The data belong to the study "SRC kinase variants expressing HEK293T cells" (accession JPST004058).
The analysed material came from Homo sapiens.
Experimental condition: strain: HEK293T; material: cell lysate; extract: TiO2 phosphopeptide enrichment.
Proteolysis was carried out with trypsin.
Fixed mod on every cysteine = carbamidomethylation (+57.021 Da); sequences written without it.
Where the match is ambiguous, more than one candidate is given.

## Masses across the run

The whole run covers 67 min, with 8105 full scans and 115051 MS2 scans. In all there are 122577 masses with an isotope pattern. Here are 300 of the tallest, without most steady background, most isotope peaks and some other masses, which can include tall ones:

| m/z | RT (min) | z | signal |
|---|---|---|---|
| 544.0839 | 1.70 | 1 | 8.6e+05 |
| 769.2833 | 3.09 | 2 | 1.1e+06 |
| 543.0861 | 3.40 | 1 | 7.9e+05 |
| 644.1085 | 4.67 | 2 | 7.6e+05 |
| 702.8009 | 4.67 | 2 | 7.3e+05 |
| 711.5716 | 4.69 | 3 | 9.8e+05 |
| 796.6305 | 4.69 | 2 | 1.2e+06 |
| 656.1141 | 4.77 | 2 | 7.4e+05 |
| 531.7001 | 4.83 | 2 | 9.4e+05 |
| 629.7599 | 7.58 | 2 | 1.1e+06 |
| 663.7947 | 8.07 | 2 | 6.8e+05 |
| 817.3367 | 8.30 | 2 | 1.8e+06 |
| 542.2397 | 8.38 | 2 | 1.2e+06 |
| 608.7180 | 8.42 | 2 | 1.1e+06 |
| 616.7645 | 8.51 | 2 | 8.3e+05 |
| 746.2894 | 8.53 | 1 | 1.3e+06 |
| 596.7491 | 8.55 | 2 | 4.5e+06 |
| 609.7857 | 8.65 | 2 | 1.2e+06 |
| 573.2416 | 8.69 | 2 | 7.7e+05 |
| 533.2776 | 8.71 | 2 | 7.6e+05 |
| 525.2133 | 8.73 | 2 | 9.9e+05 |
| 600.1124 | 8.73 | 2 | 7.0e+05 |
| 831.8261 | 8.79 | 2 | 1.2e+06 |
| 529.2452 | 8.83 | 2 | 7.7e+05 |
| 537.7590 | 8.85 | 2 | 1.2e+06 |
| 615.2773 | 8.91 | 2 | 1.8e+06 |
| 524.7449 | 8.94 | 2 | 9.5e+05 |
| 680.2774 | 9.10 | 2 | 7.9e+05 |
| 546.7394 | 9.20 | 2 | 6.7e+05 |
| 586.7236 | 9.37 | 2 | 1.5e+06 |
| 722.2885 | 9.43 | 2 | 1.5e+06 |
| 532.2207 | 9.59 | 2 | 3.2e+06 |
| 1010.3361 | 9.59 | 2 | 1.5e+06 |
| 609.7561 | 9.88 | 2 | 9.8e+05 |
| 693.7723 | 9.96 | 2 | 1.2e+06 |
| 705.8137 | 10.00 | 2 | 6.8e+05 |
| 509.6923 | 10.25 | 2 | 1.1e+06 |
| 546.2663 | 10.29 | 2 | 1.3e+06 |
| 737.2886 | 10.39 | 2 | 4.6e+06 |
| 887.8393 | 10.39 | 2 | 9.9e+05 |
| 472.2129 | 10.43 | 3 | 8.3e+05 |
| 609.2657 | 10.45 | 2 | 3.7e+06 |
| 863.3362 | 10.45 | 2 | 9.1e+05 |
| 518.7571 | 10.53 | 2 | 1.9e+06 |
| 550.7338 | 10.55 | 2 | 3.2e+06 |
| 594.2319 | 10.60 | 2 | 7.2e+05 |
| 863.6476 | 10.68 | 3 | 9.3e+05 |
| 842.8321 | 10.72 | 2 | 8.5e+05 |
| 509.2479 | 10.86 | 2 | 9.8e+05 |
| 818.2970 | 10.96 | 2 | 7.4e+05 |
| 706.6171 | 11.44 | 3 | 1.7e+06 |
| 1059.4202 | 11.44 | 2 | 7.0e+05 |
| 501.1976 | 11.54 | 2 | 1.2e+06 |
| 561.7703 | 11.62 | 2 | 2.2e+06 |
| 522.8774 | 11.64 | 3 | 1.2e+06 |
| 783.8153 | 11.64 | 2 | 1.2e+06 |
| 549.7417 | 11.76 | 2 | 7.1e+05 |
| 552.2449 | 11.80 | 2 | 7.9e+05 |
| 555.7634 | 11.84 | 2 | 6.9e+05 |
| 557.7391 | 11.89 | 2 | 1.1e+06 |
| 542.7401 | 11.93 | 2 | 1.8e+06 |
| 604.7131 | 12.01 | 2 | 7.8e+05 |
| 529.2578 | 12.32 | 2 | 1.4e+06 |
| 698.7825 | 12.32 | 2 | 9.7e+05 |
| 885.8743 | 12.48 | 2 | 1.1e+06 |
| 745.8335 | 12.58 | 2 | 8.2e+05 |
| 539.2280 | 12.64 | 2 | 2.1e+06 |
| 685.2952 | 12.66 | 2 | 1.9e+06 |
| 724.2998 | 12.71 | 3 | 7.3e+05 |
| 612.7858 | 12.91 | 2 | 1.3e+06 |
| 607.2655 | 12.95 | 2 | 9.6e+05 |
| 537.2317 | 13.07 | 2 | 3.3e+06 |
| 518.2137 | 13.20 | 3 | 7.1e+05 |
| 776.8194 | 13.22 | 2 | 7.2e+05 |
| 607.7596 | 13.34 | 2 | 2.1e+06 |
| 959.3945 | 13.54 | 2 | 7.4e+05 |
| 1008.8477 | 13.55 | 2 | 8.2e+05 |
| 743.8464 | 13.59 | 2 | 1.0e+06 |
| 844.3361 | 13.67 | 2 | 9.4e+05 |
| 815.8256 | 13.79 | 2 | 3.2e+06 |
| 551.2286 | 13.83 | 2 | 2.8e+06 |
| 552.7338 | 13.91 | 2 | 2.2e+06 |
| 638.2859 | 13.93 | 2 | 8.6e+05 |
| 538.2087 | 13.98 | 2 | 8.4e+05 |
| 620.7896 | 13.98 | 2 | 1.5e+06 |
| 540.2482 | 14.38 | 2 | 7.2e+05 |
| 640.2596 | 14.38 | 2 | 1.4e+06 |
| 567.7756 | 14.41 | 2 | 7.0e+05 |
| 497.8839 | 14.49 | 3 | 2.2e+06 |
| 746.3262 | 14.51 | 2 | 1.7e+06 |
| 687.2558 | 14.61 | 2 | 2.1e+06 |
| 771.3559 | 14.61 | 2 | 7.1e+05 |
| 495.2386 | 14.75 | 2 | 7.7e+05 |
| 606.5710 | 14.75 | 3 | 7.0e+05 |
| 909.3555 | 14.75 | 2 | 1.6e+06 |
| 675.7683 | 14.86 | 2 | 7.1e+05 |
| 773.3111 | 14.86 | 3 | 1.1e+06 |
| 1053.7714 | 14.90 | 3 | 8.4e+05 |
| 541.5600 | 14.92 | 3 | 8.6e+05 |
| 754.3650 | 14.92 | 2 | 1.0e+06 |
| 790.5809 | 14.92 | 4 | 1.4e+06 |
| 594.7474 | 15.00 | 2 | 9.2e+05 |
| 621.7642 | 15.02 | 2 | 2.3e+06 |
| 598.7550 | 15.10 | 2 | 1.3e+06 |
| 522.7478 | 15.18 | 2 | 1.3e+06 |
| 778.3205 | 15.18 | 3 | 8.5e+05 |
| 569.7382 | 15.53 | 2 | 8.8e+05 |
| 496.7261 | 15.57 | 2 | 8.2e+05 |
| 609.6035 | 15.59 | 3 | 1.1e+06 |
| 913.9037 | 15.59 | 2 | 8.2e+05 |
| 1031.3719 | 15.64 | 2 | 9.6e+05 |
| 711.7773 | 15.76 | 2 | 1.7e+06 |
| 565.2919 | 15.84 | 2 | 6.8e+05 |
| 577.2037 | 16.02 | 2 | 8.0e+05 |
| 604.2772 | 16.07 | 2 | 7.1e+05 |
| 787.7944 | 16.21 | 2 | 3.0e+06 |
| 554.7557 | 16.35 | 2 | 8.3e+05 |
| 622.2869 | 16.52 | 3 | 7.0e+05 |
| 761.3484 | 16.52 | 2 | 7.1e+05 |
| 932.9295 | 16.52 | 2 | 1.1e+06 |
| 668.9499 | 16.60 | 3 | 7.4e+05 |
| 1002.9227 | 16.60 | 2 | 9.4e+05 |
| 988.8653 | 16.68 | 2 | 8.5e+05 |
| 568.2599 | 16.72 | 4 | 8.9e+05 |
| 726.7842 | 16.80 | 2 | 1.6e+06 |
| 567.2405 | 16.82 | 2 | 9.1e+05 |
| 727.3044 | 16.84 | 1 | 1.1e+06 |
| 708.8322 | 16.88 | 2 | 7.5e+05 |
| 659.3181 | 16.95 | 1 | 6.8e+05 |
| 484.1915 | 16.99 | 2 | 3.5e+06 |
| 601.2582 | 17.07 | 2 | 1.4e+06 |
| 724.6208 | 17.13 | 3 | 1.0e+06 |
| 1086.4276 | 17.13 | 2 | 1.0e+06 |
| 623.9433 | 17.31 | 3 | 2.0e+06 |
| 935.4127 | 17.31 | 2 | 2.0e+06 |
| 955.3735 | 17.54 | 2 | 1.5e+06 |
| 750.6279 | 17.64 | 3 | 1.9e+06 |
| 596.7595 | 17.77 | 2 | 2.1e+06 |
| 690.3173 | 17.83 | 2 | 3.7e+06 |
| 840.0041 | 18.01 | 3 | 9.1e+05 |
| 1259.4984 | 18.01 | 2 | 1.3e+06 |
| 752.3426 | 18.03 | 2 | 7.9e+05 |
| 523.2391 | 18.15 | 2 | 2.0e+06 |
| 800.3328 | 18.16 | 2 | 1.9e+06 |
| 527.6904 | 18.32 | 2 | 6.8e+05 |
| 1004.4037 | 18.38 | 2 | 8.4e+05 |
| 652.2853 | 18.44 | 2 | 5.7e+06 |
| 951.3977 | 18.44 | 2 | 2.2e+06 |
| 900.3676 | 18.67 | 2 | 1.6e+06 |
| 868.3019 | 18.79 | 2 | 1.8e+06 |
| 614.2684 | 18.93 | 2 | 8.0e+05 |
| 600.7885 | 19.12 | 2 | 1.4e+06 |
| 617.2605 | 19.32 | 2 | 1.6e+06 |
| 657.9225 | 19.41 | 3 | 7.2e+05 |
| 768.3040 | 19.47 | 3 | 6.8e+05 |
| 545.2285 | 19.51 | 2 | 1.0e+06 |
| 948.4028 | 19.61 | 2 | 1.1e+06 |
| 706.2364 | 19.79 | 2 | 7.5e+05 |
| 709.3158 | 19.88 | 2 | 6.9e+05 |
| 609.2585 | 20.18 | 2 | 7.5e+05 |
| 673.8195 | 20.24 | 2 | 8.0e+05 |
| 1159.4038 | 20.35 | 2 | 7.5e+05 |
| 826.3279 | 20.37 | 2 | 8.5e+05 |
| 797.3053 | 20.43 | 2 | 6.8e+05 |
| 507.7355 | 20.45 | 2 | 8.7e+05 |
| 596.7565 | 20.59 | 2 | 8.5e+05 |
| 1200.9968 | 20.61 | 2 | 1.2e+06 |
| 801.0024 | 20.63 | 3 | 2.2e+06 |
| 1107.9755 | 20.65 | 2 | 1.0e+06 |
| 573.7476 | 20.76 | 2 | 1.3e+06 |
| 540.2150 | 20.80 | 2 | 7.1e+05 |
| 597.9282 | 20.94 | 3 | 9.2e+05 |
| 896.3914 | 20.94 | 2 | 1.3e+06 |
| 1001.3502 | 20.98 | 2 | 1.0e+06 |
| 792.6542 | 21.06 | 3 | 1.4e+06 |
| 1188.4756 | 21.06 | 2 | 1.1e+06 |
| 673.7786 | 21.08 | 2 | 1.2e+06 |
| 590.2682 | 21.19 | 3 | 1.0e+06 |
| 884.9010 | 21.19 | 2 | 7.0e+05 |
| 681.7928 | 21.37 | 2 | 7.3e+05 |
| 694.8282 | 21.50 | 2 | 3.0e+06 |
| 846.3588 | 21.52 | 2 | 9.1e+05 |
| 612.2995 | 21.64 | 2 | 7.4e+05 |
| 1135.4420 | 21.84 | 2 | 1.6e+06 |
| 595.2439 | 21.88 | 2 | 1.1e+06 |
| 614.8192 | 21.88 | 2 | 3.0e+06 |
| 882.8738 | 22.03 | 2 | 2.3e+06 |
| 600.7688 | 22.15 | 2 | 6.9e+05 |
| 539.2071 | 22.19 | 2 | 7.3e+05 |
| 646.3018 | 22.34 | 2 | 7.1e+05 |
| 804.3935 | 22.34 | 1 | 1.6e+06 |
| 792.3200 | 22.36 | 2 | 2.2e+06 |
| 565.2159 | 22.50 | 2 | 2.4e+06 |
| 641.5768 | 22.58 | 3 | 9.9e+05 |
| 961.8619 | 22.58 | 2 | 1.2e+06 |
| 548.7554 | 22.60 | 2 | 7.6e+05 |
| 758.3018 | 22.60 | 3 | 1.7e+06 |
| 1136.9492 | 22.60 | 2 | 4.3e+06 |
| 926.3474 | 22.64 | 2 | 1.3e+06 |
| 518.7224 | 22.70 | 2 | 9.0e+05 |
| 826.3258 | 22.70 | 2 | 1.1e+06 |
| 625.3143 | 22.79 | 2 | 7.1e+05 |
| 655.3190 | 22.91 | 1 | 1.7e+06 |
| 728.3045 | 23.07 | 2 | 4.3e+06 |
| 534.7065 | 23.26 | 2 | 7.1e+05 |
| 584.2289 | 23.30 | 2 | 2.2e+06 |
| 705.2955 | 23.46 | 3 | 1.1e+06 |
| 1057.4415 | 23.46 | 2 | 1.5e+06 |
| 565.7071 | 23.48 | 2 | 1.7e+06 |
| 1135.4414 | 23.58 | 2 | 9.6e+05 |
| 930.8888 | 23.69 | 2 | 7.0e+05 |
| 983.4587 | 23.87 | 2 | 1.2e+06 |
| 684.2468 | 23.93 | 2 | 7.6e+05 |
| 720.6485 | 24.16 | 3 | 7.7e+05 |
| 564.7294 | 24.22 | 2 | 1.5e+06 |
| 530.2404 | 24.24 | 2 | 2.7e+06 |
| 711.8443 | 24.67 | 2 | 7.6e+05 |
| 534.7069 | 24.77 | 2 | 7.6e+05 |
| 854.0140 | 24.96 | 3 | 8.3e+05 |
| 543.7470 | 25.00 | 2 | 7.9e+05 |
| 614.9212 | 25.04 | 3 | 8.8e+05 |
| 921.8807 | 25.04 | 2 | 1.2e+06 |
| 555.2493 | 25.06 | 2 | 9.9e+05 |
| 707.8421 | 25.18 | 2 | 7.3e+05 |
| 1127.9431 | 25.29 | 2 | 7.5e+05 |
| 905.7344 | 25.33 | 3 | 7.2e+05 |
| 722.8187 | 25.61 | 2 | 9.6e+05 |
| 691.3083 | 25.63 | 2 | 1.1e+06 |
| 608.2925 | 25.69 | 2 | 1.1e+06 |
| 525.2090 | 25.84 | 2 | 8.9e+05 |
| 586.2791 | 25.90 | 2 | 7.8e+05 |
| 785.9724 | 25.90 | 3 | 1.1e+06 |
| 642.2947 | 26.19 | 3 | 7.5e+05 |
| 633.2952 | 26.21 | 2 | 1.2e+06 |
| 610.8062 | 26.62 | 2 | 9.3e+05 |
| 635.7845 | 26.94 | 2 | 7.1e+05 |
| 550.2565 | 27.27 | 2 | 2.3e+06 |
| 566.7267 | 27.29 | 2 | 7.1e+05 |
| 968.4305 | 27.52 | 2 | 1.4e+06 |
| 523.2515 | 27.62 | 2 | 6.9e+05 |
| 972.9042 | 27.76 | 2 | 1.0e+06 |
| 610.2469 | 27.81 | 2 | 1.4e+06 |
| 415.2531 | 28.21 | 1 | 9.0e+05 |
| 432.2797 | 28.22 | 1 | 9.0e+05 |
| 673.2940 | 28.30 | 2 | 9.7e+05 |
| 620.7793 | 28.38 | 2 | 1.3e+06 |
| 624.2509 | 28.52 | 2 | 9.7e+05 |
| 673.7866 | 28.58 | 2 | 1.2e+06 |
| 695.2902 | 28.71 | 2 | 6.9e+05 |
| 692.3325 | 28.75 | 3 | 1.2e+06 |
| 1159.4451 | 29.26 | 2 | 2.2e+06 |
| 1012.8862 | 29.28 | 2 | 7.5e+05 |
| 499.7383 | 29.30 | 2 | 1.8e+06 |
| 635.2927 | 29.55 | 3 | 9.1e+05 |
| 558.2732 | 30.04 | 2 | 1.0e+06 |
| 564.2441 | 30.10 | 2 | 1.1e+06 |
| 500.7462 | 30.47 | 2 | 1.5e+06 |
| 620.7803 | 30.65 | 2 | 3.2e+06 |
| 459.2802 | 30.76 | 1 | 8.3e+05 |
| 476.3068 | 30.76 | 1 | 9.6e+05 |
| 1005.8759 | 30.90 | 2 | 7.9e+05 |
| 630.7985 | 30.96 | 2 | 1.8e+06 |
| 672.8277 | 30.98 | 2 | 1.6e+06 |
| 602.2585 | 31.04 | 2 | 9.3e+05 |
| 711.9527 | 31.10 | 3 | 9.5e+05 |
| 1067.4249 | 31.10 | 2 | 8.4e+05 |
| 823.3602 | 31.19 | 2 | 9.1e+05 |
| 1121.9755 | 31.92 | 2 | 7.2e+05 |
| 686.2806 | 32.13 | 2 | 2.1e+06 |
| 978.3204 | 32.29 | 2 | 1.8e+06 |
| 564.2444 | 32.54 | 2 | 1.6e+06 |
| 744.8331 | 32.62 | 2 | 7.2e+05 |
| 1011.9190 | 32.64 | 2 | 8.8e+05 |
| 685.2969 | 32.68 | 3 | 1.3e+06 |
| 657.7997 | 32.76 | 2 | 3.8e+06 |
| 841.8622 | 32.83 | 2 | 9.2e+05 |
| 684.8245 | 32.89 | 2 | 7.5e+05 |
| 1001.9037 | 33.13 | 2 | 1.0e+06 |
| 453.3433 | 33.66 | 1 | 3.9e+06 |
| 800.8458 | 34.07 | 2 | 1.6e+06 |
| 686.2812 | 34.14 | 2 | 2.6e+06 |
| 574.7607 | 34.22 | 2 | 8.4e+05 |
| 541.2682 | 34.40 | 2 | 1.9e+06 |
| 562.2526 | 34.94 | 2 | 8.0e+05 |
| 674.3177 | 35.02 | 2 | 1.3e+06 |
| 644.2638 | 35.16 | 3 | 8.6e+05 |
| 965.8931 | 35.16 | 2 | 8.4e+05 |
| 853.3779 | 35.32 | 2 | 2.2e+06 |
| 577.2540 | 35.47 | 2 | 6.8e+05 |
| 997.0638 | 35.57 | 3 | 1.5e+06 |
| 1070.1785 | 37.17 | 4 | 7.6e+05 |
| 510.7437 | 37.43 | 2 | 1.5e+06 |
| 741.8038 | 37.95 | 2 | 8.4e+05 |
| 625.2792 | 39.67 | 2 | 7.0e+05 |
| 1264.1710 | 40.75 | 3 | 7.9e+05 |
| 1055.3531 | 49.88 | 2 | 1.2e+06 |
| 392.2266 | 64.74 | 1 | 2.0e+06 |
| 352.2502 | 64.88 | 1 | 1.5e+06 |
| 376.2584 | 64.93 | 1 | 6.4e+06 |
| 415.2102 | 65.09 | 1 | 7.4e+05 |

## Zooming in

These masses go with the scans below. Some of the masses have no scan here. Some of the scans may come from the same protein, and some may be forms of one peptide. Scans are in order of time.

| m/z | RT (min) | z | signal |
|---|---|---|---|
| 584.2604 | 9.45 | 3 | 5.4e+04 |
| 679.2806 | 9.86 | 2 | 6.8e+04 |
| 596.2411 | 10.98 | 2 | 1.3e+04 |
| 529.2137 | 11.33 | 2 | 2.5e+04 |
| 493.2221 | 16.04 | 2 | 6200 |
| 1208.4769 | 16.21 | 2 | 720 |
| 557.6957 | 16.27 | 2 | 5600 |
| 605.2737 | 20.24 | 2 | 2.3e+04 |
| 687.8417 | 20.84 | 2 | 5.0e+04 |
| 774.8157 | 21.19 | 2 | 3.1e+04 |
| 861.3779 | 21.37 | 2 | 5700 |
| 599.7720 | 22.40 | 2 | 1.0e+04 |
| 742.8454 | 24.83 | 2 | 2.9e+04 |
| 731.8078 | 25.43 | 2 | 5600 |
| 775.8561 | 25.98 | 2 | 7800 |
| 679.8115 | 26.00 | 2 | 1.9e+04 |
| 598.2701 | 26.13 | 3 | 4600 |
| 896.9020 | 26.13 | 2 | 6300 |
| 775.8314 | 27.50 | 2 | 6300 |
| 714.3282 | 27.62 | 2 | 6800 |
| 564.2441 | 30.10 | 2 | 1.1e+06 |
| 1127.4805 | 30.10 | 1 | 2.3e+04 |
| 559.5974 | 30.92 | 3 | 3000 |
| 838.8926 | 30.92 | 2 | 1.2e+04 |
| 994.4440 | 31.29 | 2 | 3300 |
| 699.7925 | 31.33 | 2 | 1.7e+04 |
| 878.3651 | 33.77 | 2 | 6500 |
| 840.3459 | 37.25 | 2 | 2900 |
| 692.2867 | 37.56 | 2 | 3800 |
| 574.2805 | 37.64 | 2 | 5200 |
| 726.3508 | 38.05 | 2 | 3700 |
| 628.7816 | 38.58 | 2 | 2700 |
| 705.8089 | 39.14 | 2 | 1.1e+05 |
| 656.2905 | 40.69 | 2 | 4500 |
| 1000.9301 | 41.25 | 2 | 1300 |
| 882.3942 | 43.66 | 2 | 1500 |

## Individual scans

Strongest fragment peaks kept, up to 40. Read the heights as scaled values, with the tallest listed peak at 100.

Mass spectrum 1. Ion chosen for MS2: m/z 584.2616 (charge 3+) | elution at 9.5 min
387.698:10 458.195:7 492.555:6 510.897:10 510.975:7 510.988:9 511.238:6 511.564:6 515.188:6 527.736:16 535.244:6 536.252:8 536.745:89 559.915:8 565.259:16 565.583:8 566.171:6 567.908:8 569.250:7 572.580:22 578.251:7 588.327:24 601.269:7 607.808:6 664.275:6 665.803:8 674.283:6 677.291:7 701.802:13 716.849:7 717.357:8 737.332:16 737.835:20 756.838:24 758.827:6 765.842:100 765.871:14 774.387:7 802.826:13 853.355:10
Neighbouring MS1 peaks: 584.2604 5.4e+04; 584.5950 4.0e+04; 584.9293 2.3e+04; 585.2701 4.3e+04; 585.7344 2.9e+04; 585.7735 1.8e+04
Rank 1: no reliable match

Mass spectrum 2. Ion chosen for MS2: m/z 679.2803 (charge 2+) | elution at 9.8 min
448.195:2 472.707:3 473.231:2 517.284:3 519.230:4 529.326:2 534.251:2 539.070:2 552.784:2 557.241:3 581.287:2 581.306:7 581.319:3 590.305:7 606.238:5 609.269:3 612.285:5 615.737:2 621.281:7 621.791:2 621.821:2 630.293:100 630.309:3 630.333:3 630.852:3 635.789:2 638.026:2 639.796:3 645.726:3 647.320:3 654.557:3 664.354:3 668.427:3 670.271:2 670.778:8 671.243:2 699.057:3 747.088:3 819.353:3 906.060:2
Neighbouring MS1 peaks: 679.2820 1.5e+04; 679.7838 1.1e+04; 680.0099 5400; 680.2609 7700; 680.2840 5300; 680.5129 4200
Rank 1: S[Phospho]GPHSAKGS[Phospho]LEK, 0.65; or SGPHS[Phospho]AKGS[Phospho]LEK, 0.25
Matched peaks, taking the likeliest candidate: 448.195: b5-H3PO4+, 519.230: b6-H3PO4+, 557.241: b11-H3PO4++, 606.238: b11++, 630.293: precursor-H3PO4++, 647.320: b7-H3PO4+, 670.271: precursor-H2O++, 670.778: precursor-NH3++

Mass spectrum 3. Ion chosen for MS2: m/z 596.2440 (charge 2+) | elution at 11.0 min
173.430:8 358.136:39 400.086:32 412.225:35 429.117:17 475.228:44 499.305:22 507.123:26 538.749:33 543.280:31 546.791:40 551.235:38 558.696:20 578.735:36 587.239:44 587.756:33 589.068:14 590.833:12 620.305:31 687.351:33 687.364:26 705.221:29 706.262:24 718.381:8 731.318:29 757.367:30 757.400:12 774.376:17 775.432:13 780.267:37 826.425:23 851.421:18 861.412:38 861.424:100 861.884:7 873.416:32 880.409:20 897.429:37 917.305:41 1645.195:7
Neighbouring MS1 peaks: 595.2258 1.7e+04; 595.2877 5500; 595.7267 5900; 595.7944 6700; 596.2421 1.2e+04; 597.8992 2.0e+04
Rank 1: Y[Phospho]SSSFAGHQK, 0.70; or YS[Phospho]SSFAGHQK, 0.30
Matched peaks, taking the likeliest candidate: 400.086: b3-H2O+, 412.225: y3+, 587.239: precursor-H2O++, 687.351: y6+, 705.221: b6-H2O+, 757.367: y7-NH3+, 774.376: y7+, 780.267: b7+, 861.424: y8+, 917.305: b8+

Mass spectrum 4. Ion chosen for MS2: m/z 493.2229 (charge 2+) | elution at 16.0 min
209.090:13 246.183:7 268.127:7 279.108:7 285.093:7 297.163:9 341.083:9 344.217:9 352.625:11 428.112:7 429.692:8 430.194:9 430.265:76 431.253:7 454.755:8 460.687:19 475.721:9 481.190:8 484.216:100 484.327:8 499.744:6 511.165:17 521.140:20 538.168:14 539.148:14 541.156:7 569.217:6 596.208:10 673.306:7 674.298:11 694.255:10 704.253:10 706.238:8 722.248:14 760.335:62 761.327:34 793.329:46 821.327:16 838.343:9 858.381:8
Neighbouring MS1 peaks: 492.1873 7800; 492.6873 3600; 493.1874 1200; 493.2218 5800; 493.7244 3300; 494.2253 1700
Rank 1: QPSY[Phospho]PSVK, 0.99
Matched peaks: 209.090: b2-NH3+, 246.183: y2+, 430.265: y4+, 484.216: precursor-H2O++, 538.168: b4-H2O+, 539.148: b4-NH3+, 673.306: y5+, 722.248: b6-H2O+, 760.335: y6+, 821.327: b7-H2O+

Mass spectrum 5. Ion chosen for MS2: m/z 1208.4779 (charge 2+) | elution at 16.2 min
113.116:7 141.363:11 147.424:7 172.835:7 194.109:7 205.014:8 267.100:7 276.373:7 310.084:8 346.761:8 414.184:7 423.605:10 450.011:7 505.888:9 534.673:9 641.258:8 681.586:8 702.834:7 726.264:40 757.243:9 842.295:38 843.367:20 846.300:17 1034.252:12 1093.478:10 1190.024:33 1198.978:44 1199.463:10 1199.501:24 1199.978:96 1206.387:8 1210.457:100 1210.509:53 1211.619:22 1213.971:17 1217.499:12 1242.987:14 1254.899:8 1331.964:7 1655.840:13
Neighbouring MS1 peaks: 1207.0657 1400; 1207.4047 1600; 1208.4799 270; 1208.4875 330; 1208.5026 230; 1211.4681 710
Rank 1: unassigned

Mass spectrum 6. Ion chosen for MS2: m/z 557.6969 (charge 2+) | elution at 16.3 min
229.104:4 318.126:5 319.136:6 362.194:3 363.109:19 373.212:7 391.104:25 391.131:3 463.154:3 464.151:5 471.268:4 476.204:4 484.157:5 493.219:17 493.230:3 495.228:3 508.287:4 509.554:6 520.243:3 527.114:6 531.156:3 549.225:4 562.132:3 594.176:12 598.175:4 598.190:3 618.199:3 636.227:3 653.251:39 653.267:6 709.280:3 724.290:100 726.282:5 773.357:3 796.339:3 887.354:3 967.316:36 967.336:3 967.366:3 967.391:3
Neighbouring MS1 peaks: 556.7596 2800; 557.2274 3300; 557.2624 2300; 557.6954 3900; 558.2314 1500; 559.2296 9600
Rank 1: FY[Phospho]ACSACR, 0.99
Matched peaks: 318.126: y2-NH3+, 363.109: a2+, 391.104: b2+, 484.157: y7++, 493.219: y4+, 636.227: y5-NH3+, 653.251: y5+, 724.290: y6+, 967.316: y7+

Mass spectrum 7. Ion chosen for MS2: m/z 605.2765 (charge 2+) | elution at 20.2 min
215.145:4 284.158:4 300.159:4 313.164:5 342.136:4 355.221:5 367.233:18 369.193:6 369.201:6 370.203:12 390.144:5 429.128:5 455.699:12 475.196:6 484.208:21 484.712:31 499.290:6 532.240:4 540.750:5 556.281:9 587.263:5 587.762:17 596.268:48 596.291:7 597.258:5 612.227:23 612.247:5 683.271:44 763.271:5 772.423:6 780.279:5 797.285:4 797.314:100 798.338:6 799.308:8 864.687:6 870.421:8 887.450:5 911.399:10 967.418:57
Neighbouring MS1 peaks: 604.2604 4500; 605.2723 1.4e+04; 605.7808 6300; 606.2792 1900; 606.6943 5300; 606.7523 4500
Rank 1: EIGINAY[Phospho]GHR, 0.99
Matched peaks: 300.159: b3+, 342.136: y5++, 369.201: y3+, 455.699: y7++, 484.208: y8++, 532.240: y9-NH3++, 540.750: y9++, 556.281: precursor-H3PO4++, 596.268: precursor-H2O++, 612.227: y4+, 683.271: y5+, 780.279: y6-NH3+, 797.314: y6+, 967.418: y8+

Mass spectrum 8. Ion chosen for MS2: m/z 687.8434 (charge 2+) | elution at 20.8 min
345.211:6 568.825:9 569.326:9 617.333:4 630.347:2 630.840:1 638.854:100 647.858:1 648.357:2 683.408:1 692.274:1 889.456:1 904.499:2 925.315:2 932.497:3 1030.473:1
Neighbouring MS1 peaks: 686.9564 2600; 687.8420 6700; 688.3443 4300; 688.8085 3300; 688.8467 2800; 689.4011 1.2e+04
Rank 1: AS[Phospho]PEARPQIPTK, 0.65
Matched peaks: 345.211: y3+, 568.825: y10++, 569.326: y5-NH3+, 638.854: precursor-H3PO4++, 683.408: y6+, 692.274: b6+, 932.497: b9-H3PO4+, 1030.473: b9+

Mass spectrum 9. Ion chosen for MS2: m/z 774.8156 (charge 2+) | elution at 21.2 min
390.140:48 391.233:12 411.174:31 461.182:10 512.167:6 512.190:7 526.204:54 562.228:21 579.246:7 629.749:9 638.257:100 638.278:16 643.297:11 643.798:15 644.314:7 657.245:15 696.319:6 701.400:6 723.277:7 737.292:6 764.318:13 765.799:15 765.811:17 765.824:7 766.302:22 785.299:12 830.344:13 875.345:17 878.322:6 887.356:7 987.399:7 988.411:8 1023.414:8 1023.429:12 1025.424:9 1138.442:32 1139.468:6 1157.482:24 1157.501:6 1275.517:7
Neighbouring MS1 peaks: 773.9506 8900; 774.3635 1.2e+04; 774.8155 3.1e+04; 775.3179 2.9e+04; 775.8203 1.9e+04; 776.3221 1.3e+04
Rank 1: SWHDMQTTTAY[Phospho]K, 0.99
Matched peaks: 390.140: y2+, 411.174: b3+, 461.182: y3+, 512.190: internal-HDMQ, 526.204: b4+, 562.228: y4+, 629.749: y10-NH3++, 638.257: y10++, 657.245: b5+, 764.318: y6+, 765.811: precursor-H2O++, 766.302: precursor-NH3++, 785.299: b6+, 875.345: y7-NH3+, 987.399: b8+, 988.411: b8+ isotope, 1023.414: y8+, 1138.442: y9+, 1275.517: y10+

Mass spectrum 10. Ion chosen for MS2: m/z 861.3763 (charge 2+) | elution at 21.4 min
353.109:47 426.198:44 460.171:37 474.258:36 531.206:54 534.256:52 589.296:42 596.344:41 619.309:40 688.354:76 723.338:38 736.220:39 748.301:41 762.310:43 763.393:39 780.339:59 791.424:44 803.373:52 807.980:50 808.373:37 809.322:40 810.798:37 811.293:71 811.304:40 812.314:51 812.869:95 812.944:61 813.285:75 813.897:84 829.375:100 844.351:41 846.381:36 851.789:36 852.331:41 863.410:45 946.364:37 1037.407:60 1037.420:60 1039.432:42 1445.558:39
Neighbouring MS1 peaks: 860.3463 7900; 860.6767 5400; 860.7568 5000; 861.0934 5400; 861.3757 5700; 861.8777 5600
Rank 1: VKGEEIY[Phospho]SM[Oxidation]DEGIR, 0.35; or VKGEEIYS[Phospho]M[Oxidation]DEGIR, 0.25
Matched peaks, taking the likeliest candidate: 589.296: y5+, 829.375: precursor-CH4SO++

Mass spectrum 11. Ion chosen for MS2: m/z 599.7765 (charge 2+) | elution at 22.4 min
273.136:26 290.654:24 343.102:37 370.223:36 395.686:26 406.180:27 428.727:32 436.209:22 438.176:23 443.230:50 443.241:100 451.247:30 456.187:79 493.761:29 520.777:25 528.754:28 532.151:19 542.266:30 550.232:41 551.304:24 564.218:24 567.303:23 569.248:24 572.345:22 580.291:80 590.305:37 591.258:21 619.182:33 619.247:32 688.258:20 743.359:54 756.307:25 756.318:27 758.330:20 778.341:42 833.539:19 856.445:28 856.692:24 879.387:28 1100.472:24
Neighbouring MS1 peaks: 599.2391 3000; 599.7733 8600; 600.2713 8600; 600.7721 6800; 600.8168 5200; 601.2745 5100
Rank 1: VY[Phospho]LYHGPNR, 0.99
Matched peaks: 290.654: y5++, 343.102: b2+, 406.180: internal-HGPN, 428.727: y7++, 438.176: b3-H2O+, 443.241: y4+, 456.187: b3+, 550.232: y8++, 580.291: y5+, 591.258: precursor-NH3++, 619.247: b4+, 743.359: y6+, 756.307: b5+, 856.445: y7+

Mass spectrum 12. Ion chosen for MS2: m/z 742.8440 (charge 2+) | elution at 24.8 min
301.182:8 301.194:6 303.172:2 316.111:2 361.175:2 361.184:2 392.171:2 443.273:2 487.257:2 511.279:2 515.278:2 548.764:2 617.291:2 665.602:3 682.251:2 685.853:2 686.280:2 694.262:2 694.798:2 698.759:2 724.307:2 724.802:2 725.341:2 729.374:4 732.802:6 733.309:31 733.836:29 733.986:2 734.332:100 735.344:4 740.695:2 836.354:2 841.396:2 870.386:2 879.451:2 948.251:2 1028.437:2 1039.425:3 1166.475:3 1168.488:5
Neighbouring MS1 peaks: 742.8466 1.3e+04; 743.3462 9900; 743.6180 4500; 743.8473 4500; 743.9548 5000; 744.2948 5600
Rank 1: QRDY[Phospho]ILEGEPGK, 0.90
Matched peaks: 301.182: y3+, 316.111: internal-EGE, 487.257: y5+, 729.374: y7+, 733.836: precursor-H2O++, 734.332: precursor-NH3++, 1166.475: b9-H2O+

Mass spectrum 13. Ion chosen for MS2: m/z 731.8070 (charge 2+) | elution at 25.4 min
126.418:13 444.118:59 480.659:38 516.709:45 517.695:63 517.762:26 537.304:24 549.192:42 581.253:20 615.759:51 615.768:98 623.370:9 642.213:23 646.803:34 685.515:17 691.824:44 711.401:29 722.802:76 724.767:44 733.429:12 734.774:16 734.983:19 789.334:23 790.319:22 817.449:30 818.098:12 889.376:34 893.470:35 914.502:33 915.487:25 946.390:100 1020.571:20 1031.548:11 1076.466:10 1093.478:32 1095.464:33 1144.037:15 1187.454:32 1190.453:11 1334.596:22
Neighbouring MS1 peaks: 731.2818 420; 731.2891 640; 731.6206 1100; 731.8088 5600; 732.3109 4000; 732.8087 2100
Rank 1: TMHFGTPTAY[Phospho]EK, 0.90
Matched peaks: 444.118: internal-AY[Phospho]E, 615.759: y10++, 642.213: internal-PTAY[Phospho]E, 722.802: precursor-H2O++, 889.376: y7+, 946.390: y8+, 1093.478: y9+, 1187.454: b10+

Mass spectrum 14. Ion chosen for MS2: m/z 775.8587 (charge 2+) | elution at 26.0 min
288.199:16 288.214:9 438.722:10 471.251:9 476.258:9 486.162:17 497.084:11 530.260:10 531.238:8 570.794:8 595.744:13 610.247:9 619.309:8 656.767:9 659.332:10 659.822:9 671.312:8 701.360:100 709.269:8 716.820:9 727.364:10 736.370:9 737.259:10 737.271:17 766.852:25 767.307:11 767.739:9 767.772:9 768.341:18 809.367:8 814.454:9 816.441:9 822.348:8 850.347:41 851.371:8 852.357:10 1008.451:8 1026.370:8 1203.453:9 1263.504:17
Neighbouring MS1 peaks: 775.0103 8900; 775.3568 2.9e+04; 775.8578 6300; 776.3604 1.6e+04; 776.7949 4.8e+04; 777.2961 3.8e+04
Rank 1: Y[Phospho]IENHIPSNDLR, 0.90
Matched peaks: 288.199: y2+, 476.258: y8++, 486.162: b3+, 701.360: y6+, 709.269: a5+, 737.271: b5+, 766.852: precursor-H2O++, 814.454: y7+, 850.347: b6+, 1263.504: b10+

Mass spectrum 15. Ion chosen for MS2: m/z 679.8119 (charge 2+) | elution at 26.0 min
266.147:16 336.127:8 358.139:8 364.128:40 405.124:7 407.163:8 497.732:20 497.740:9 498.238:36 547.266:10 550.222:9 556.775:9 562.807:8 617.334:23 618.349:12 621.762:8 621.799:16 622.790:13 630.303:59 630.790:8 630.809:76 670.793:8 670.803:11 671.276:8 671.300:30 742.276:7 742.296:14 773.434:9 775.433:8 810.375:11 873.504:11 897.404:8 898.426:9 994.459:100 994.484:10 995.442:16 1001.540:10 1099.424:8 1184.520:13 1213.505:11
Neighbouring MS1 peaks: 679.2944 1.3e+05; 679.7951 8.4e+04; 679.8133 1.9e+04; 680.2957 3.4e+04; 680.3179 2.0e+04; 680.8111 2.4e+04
Rank 1: NY[Phospho]EVRPEMLK, 0.99
Matched peaks: 550.222: b8++, 617.334: y5+, 622.790: y9++, 670.803: precursor-H2O++, 671.300: precursor-NH3++, 742.296: b5+, 773.434: y6+, 1001.540: y8+, 1099.424: b8+

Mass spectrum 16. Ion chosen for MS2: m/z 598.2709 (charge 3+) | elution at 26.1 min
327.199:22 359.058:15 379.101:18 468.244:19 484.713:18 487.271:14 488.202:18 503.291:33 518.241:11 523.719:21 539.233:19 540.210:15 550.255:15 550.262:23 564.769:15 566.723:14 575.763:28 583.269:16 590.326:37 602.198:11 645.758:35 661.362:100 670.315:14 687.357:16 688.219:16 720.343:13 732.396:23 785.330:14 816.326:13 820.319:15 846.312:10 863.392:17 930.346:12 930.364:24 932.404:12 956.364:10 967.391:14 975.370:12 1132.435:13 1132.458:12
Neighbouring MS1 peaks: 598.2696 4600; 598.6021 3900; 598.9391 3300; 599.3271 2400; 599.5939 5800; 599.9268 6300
Rank 1: NKLESDY[Phospho]MAASSQLR, 0.85
Matched peaks: 468.244: b4-NH3+, 503.291: y4+, 566.723: b9++, 590.326: y5+, 645.758: b11++, 661.362: y6+, 732.396: y7+, 930.364: b7+, 1132.435: b9+

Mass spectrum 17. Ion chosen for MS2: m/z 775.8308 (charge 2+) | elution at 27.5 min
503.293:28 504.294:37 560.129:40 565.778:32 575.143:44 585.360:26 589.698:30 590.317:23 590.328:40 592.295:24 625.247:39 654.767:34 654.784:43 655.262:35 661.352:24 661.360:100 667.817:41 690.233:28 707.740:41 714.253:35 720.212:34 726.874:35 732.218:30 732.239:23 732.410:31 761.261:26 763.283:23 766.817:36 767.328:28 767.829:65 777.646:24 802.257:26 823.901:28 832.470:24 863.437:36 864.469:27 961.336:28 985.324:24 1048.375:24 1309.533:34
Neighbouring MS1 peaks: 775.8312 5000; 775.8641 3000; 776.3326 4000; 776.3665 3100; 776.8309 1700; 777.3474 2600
Relative to scan 16, the neutral mass is about 242.14 Da lighter. The peaks in common include scan 16's y4+, y5+, y6+ and y7+.
Rank 1: LESDY[Phospho]MAASSQLR, 0.55; or LES[Phospho]DYMAASSQLR, 0.45
Matched peaks, taking the likeliest candidate: 503.293: y4+, 590.328: y5+, 654.767: y11++, 661.360: y6+, 732.410: y7+, 766.817: precursor-H2O++, 767.328: precursor-NH3++, 863.437: y8+, 961.336: b8+, 1048.375: b9+

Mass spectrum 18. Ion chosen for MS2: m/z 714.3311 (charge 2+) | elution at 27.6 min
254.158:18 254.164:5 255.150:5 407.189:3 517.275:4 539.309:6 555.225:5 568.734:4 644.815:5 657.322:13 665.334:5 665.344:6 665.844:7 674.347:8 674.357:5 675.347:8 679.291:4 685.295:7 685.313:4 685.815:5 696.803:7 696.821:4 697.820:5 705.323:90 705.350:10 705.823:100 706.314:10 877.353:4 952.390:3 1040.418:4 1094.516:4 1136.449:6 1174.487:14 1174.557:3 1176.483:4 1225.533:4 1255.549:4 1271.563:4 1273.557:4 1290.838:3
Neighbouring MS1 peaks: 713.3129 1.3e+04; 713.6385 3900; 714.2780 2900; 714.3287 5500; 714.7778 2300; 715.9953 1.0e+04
Rank 1: RPWVEY[Phospho]ENVR, 0.99
Matched peaks: 254.164: b2+, 517.275: y4+, 539.309: b4+, 568.734: b8-H2O++, 665.334: precursor-H3PO4++, 705.323: precursor-H2O++, 705.823: precursor-NH3++, 1040.418: b7+, 1136.449: b8-H2O+, 1174.487: y8+, 1271.563: y9+

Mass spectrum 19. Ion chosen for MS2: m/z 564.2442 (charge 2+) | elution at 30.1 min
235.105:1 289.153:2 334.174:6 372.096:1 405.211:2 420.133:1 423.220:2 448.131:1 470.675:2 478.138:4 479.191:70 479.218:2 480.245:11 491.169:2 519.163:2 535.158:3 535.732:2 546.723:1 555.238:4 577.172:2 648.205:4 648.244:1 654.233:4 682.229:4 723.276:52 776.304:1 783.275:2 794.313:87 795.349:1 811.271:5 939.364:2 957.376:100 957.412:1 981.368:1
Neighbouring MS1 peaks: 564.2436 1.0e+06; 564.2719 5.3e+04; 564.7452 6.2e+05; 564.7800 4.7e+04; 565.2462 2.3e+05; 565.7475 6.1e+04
Rank 1: GIYAY[Phospho]GFEK, 0.99
Matched peaks: 235.105: internal-YA, 334.174: b3+, 372.096: internal-AY[Phospho]G, 405.211: b4+, 423.220: y3+, 470.675: y7-NH3++, 478.138: internal-YAY[Phospho], 479.191: y7++, 480.245: y4+, 519.163: internal-AY[Phospho]GF, 535.158: internal-YAY[Phospho]G, 535.732: y8++, 555.238: precursor-H2O++, 577.172: internal-Y[Phospho]GFE, 648.244: b5+, 723.276: y5+, 776.304: y6-H2O+, 794.313: y6+, 939.364: y7-H2O+, 957.376: y7+, 981.368: b8+

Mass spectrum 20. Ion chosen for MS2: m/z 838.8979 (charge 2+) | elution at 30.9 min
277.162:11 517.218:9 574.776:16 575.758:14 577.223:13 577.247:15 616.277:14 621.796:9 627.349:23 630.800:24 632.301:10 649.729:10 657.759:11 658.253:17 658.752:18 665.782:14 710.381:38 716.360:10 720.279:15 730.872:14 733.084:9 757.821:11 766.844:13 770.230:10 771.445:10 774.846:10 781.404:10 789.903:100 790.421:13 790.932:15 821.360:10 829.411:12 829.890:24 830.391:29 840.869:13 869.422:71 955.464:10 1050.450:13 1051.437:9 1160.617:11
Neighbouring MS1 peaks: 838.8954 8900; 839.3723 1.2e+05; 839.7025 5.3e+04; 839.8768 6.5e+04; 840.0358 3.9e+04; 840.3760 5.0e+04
Rank 1: KQEQLT[Phospho]PGVVY[Phospho]VR, 0.90
Matched peaks: 517.218: y3+, 616.277: y4+, 627.349: b5+, 710.381: b6-H3PO4+, 774.846: y12++, 789.903: precursor-H3PO4++, 829.890: precursor-H2O++, 830.391: precursor-NH3++, 869.422: y7+, 1050.450: y8+

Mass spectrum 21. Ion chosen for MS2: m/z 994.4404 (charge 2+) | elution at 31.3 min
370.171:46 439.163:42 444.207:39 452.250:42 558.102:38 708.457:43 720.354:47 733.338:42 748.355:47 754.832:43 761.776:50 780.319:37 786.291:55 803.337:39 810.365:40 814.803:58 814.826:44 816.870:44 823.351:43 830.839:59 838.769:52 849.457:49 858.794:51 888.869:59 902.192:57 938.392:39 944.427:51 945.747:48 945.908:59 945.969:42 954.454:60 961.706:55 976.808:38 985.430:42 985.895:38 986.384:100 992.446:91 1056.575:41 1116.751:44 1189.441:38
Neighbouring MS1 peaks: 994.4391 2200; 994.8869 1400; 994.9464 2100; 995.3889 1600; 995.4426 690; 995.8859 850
Rank 1: GIY[Phospho]AY[Phospho]GFEKPSAIQQR, 0.40; or GIYAY[Phospho]GFEKPS[Phospho]AIQQR, 0.10; or GIY[Phospho]AYGFEKPS[Phospho]AIQQR, 0.10
Matched peaks, taking the likeliest candidate: 985.430: precursor-H2O++, 1056.575: y9+, 1189.441: b9+

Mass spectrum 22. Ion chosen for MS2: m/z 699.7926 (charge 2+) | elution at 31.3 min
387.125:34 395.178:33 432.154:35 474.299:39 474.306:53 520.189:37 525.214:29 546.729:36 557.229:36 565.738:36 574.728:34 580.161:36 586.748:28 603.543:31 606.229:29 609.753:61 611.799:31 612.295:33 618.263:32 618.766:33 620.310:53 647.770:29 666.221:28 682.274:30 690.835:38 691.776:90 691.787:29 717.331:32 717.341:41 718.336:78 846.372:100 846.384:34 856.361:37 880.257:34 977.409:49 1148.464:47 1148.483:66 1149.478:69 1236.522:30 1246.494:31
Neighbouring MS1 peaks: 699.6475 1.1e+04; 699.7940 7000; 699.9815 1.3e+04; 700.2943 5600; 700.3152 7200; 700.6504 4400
Rank 1: YSGNMEY[Phospho]VISR, 0.99
Matched peaks: 432.154: internal-GNME, 474.306: y4+, 565.738: y9-H2O++, 609.753: y10-NH3++, 618.263: y10++, 618.766: y10++ isotope, 717.331: y5+, 846.372: y6+, 977.409: y7+, 1148.483: y9+, 1149.478: y9+ isotope

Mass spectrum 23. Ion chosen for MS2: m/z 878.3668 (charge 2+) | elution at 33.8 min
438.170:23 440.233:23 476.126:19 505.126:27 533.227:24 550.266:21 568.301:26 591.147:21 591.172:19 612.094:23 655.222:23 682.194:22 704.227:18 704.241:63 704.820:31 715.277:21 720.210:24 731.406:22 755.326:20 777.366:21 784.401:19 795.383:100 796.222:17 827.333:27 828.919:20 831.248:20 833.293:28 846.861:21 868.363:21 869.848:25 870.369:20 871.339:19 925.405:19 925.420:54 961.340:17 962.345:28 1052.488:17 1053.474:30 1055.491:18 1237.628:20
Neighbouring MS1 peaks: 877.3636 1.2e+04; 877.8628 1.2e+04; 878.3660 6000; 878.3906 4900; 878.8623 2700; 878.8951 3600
Rank 1: MY[Phospho]TDIQEPM[Oxidation]FSAAR, 0.90
Matched peaks: 476.126: b3+, 591.147: b4+, 704.241: b5+, 777.366: y7-H2O+, 795.383: y7+, 869.848: precursor-NH3++, 961.340: b7+, 1052.488: y9+

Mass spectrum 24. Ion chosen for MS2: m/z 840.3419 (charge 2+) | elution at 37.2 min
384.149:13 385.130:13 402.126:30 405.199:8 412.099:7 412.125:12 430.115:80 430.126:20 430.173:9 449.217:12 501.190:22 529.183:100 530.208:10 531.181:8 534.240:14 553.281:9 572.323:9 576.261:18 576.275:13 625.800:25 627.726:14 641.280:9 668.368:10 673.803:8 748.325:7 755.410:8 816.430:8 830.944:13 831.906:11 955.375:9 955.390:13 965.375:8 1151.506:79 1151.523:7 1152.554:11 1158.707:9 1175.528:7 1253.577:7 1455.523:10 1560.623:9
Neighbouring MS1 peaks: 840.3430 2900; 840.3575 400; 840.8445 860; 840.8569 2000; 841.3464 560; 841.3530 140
Rank 1: Y[Phospho]WVPVEYEEEEK, 0.90
Matched peaks: 402.126: a2+, 405.199: y3+, 412.099: b2-H2O+, 430.115: b2+, 501.190: a3+, 529.183: b3+, 534.240: y4+, 576.261: y9++, 625.800: y10++, 955.390: y7+, 1151.506: y9+

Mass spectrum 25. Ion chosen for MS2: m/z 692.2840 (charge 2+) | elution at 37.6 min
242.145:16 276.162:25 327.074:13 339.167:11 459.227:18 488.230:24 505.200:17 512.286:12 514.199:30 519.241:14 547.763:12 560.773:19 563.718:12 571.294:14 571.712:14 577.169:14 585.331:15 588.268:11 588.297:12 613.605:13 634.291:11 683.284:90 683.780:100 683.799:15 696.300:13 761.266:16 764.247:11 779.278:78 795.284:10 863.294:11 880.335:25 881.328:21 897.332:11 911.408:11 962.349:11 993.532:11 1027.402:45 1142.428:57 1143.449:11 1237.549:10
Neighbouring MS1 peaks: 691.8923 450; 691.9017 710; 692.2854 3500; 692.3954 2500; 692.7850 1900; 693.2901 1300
Rank 1: QLDFTY[Phospho]EMTR, 0.99
Matched peaks: 242.145: b2+, 276.162: y2+, 339.167: b3-H2O+, 505.200: y7-H2O++, 514.199: y7++, 571.712: y8++, 588.268: b5-NH3+, 683.284: precursor-H2O++, 683.780: precursor-NH3++, 761.266: y5-H2O+, 779.278: y5+, 863.294: y6-NH3+, 880.335: y6+, 1027.402: y7+, 1142.428: y8+

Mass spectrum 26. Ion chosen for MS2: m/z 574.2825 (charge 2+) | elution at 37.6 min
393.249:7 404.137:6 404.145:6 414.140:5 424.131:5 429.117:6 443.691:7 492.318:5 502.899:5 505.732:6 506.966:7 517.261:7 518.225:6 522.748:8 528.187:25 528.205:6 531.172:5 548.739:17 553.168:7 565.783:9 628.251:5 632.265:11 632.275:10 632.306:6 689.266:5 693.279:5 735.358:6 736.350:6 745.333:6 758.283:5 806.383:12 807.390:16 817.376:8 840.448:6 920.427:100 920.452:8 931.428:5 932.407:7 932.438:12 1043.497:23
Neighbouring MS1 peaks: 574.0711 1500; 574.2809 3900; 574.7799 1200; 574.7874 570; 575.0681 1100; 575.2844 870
Rank 1: NINAY[Phospho]VVFK, 0.99
Matched peaks: 393.249: y3+, 414.140: internal-AY[Phospho]V, 429.117: internal-NAY[Phospho], 492.318: y4+, 517.261: y8++, 528.187: internal-NAY[Phospho]V, 735.358: y5+, 806.383: y6+, 920.427: y7+

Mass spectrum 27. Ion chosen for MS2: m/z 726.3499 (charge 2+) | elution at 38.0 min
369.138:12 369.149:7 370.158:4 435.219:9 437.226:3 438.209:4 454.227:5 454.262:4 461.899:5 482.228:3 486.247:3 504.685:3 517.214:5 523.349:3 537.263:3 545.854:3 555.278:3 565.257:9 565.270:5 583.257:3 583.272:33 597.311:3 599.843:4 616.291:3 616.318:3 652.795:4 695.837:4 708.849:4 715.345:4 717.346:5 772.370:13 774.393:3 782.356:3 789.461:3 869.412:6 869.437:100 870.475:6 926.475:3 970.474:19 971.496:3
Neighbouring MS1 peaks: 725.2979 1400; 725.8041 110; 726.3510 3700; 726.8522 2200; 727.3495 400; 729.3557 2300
Compared with scan 20, the neutral mass is about 225.10 Da lighter. Recurring here: scan 20's y3+, y4+ and y7+.
Rank 1: [Gln->pyro-Glu]-QEQLTPGVVY[Phospho]VR, 0.99
Matched peaks: 369.138: b3+, 435.219: y7++, 454.227: a4+, 482.228: b4+, 517.214: y3+, 555.278: a5+, 565.257: b5-H2O+, 583.272: b5+, 597.311: y10-H2O++, 616.291: y4+, 715.345: y5+, 717.346: precursor-H2O++, 772.370: y6+, 869.437: y7+, 970.474: y8+

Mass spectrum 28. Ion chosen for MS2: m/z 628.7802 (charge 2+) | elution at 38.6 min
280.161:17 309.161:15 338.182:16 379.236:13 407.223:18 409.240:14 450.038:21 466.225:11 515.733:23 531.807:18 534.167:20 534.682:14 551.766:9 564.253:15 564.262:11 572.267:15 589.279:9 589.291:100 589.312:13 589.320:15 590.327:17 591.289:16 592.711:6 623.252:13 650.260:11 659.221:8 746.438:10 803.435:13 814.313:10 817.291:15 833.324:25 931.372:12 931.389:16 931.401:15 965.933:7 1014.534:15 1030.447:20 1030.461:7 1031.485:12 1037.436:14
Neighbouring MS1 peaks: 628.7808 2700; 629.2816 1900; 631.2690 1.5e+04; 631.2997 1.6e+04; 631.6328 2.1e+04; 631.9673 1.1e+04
Rank 1: EPVVY[Phospho]PWMR, 0.99
Matched peaks: 515.733: y7++, 564.262: y8++, 572.267: y4-NH3+, 589.291: y4+, 650.260: b5-H2O+, 931.389: y6+, 1030.461: y7+

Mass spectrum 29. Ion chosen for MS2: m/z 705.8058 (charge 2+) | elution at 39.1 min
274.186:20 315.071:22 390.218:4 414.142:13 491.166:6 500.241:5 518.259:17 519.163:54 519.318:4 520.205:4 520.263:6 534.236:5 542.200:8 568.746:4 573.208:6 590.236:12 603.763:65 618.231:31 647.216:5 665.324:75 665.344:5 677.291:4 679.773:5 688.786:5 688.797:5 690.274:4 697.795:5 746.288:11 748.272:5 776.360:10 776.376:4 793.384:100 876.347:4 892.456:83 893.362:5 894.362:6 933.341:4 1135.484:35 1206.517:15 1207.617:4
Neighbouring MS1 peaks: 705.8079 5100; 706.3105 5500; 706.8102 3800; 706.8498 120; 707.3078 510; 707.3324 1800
Rank 1: GFAY[Phospho]VQFEDVR, 0.99
Matched peaks: 274.186: y2+, 315.071: internal-AY[Phospho], 414.142: internal-AY[Phospho]V, 491.166: a4+, 500.241: y4-H2O+, 518.259: y4+, 519.163: b4+, 520.205: internal-QFED, 542.200: internal-AY[Phospho]VQ, 590.236: a5+, 603.763: y9++, 618.231: b5+, 665.324: y5+, 677.291: y10++, 746.288: b6+, 776.360: y6-NH3+, 793.384: y6+, 876.347: b7-NH3+, 892.456: y7+, 893.362: b7+, 1135.484: y8+, 1206.517: y9+

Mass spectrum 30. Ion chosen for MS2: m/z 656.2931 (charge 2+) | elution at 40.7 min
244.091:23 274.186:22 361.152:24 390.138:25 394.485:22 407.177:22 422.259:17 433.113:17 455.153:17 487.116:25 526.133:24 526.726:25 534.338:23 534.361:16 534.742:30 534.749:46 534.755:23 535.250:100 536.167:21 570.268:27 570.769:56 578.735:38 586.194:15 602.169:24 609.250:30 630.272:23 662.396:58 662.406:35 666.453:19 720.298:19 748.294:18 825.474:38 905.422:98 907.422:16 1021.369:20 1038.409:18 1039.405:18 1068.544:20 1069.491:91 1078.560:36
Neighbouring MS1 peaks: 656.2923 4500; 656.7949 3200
Rank 1: DGAYY[Phospho]QLFVR, 0.75; or DGAY[Phospho]YQLFVR, 0.25
Matched peaks, taking the likeliest candidate: 244.091: b3+, 274.186: y2+, 534.338: y4+, 534.749: y7++, 570.268: y8++, 662.396: y5+, 905.422: y6+, 1021.369: b8-NH3+, 1038.409: b8+, 1039.405: b8+ isotope

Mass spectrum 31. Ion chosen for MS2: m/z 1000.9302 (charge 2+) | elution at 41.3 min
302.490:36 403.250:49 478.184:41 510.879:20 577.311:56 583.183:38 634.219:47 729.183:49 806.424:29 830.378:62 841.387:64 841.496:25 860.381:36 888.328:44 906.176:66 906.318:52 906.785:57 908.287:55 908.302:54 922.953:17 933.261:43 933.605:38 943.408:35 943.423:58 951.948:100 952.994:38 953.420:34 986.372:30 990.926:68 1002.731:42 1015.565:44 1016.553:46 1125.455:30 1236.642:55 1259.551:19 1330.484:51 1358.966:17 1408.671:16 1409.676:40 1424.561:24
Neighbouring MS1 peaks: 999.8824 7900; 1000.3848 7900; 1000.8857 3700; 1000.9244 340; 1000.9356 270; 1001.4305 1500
Rank 1: DRPGS[Phospho]PES[Phospho]PLLDAPFSR, 0.90
Matched peaks: 577.311: y5+, 888.328: b8-H3PO4+, 943.423: y16++, 951.948: precursor-H3PO4++, 1015.565: y9+, 1408.671: y12+, 1424.561: b12+

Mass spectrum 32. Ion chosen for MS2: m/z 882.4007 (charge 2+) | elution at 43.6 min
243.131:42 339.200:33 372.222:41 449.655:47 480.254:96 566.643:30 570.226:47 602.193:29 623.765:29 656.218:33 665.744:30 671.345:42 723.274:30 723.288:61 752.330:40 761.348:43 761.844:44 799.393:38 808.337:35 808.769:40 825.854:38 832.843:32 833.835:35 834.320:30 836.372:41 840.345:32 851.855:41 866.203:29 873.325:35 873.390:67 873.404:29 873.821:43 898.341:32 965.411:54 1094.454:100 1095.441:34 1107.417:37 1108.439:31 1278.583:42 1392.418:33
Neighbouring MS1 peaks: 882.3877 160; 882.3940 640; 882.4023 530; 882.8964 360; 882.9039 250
Rank 1: IEN[Deamidated]GAAIEEIY[Phospho]TFGR, 0.90
Matched peaks: 243.131: b2+, 480.254: y4+, 723.288: y5+, 752.330: y13-H2O++, 761.348: y13++, 761.844: y13++ isotope, 799.393: b8+, 825.854: y14++, 836.372: y6+, 873.390: precursor-H2O++, 965.411: y7+, 1094.454: y8+, 1278.583: y10+

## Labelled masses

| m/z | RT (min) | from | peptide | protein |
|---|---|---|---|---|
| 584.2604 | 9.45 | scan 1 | unlabelled | - |
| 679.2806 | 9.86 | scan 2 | S[Phospho]GPHSAKGS[Phospho]LEK (site uncertain) | CBS |
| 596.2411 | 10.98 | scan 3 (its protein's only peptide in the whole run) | Y[Phospho]SSSFAGHQK (site uncertain) | ZNF485 (rests on one peptide) |
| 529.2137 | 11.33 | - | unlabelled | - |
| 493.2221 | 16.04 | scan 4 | QPSY[Phospho]PSVK | NIFK |
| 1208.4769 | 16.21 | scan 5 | unlabelled | - |
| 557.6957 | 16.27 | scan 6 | FY[Phospho]ACSACR | ZCCHC4 |
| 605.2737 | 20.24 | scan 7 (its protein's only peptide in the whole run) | EIGINAY[Phospho]GHR | TNKS2 (or a close relative) (rests on one peptide) |
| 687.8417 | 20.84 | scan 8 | AS[Phospho]PEARPQIPTK (uncertain) | MICALL1, if the peptide is right |
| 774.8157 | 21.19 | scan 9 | SWHDMQTTTAY[Phospho]K | TPD52L1 |
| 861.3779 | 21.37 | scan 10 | VKGEEIY[Phospho]SM[Oxidation]DEGIR (only a guess) | IPO9, if the peptide is right |
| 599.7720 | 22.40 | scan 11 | VY[Phospho]LYHGPNR | TTF2 |
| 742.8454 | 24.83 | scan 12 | QRDY[Phospho]ILEGEPGK | SRP68 |
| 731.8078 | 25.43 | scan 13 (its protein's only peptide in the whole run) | TMHFGTPTAY[Phospho]EK | XPNPEP1 (rests on one peptide) |
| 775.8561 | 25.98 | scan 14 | Y[Phospho]IENHIPSNDLR | SMC5 |
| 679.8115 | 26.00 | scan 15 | NY[Phospho]EVRPEMLK | NOC3L |
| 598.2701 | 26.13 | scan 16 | NKLESDY[Phospho]MAASSQLR | SMC5 |
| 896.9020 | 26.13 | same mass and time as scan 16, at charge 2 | NKLESDY[Phospho]MAASSQLR | SMC5 |
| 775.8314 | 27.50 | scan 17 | LESDY[Phospho]MAASSQLR (site uncertain) | SMC5 |
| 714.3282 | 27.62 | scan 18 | RPWVEY[Phospho]ENVR | SMC5 |
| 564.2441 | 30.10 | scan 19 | GIYAY[Phospho]GFEK | EIF4A1 (or a close relative) |
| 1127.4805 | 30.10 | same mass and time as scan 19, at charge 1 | GIYAY[Phospho]GFEK | EIF4A1 (or a close relative) |
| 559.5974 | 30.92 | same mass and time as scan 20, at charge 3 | KQEQLT[Phospho]PGVVY[Phospho]VR | NIFK |
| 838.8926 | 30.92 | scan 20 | KQEQLT[Phospho]PGVVY[Phospho]VR | NIFK |
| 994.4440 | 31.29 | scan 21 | GIY[Phospho]AY[Phospho]GFEKPSAIQQR (only a guess) | EIF4A1 (or a close relative), if the peptide is right |
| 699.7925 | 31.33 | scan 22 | YSGNMEY[Phospho]VISR | LATS1 |
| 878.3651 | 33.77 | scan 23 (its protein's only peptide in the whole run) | MY[Phospho]TDIQEPM[Oxidation]FSAAR | UBQLN4 (rests on one peptide) |
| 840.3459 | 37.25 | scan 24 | Y[Phospho]WVPVEYEEEEK | FLII |
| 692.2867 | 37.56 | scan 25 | QLDFTY[Phospho]EMTR | WDR81 |
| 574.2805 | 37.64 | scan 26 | NINAY[Phospho]VVFK | RBM34 |
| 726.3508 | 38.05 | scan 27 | [Gln->pyro-Glu]-QEQLTPGVVY[Phospho]VR | NIFK |
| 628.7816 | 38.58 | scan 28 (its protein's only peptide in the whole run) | EPVVY[Phospho]PWMR | HOXB4 (rests on one peptide) |
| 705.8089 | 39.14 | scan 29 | GFAY[Phospho]VQFEDVR | SRSF10 (or a close relative) |
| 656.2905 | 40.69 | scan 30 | DGAYY[Phospho]QLFVR (site uncertain) | WDR6 |
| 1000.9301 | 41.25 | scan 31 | DRPGS[Phospho]PES[Phospho]PLLDAPFSR | SHROOM3 |
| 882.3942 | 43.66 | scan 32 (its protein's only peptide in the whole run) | IEN[Deamidated]GAAIEEIY[Phospho]TFGR | STK33 (rests on one peptide) |

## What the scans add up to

- Scans 4, 20 and 27: 3 peptides of MKI67 FHA domain-interacting nucleolar phosphoprotein (NIFK, Q9BYG3). These scans cover residues 38-50 and 140-147 of its 293 residues.
- Scans 14, 16, 17 and 18: 4 peptides of Structural maintenance of chromosomes protein 5 (SMC5, Q8IY18). These scans cover residues 270-279, 499-510 and 782-796 of its 1101 residues.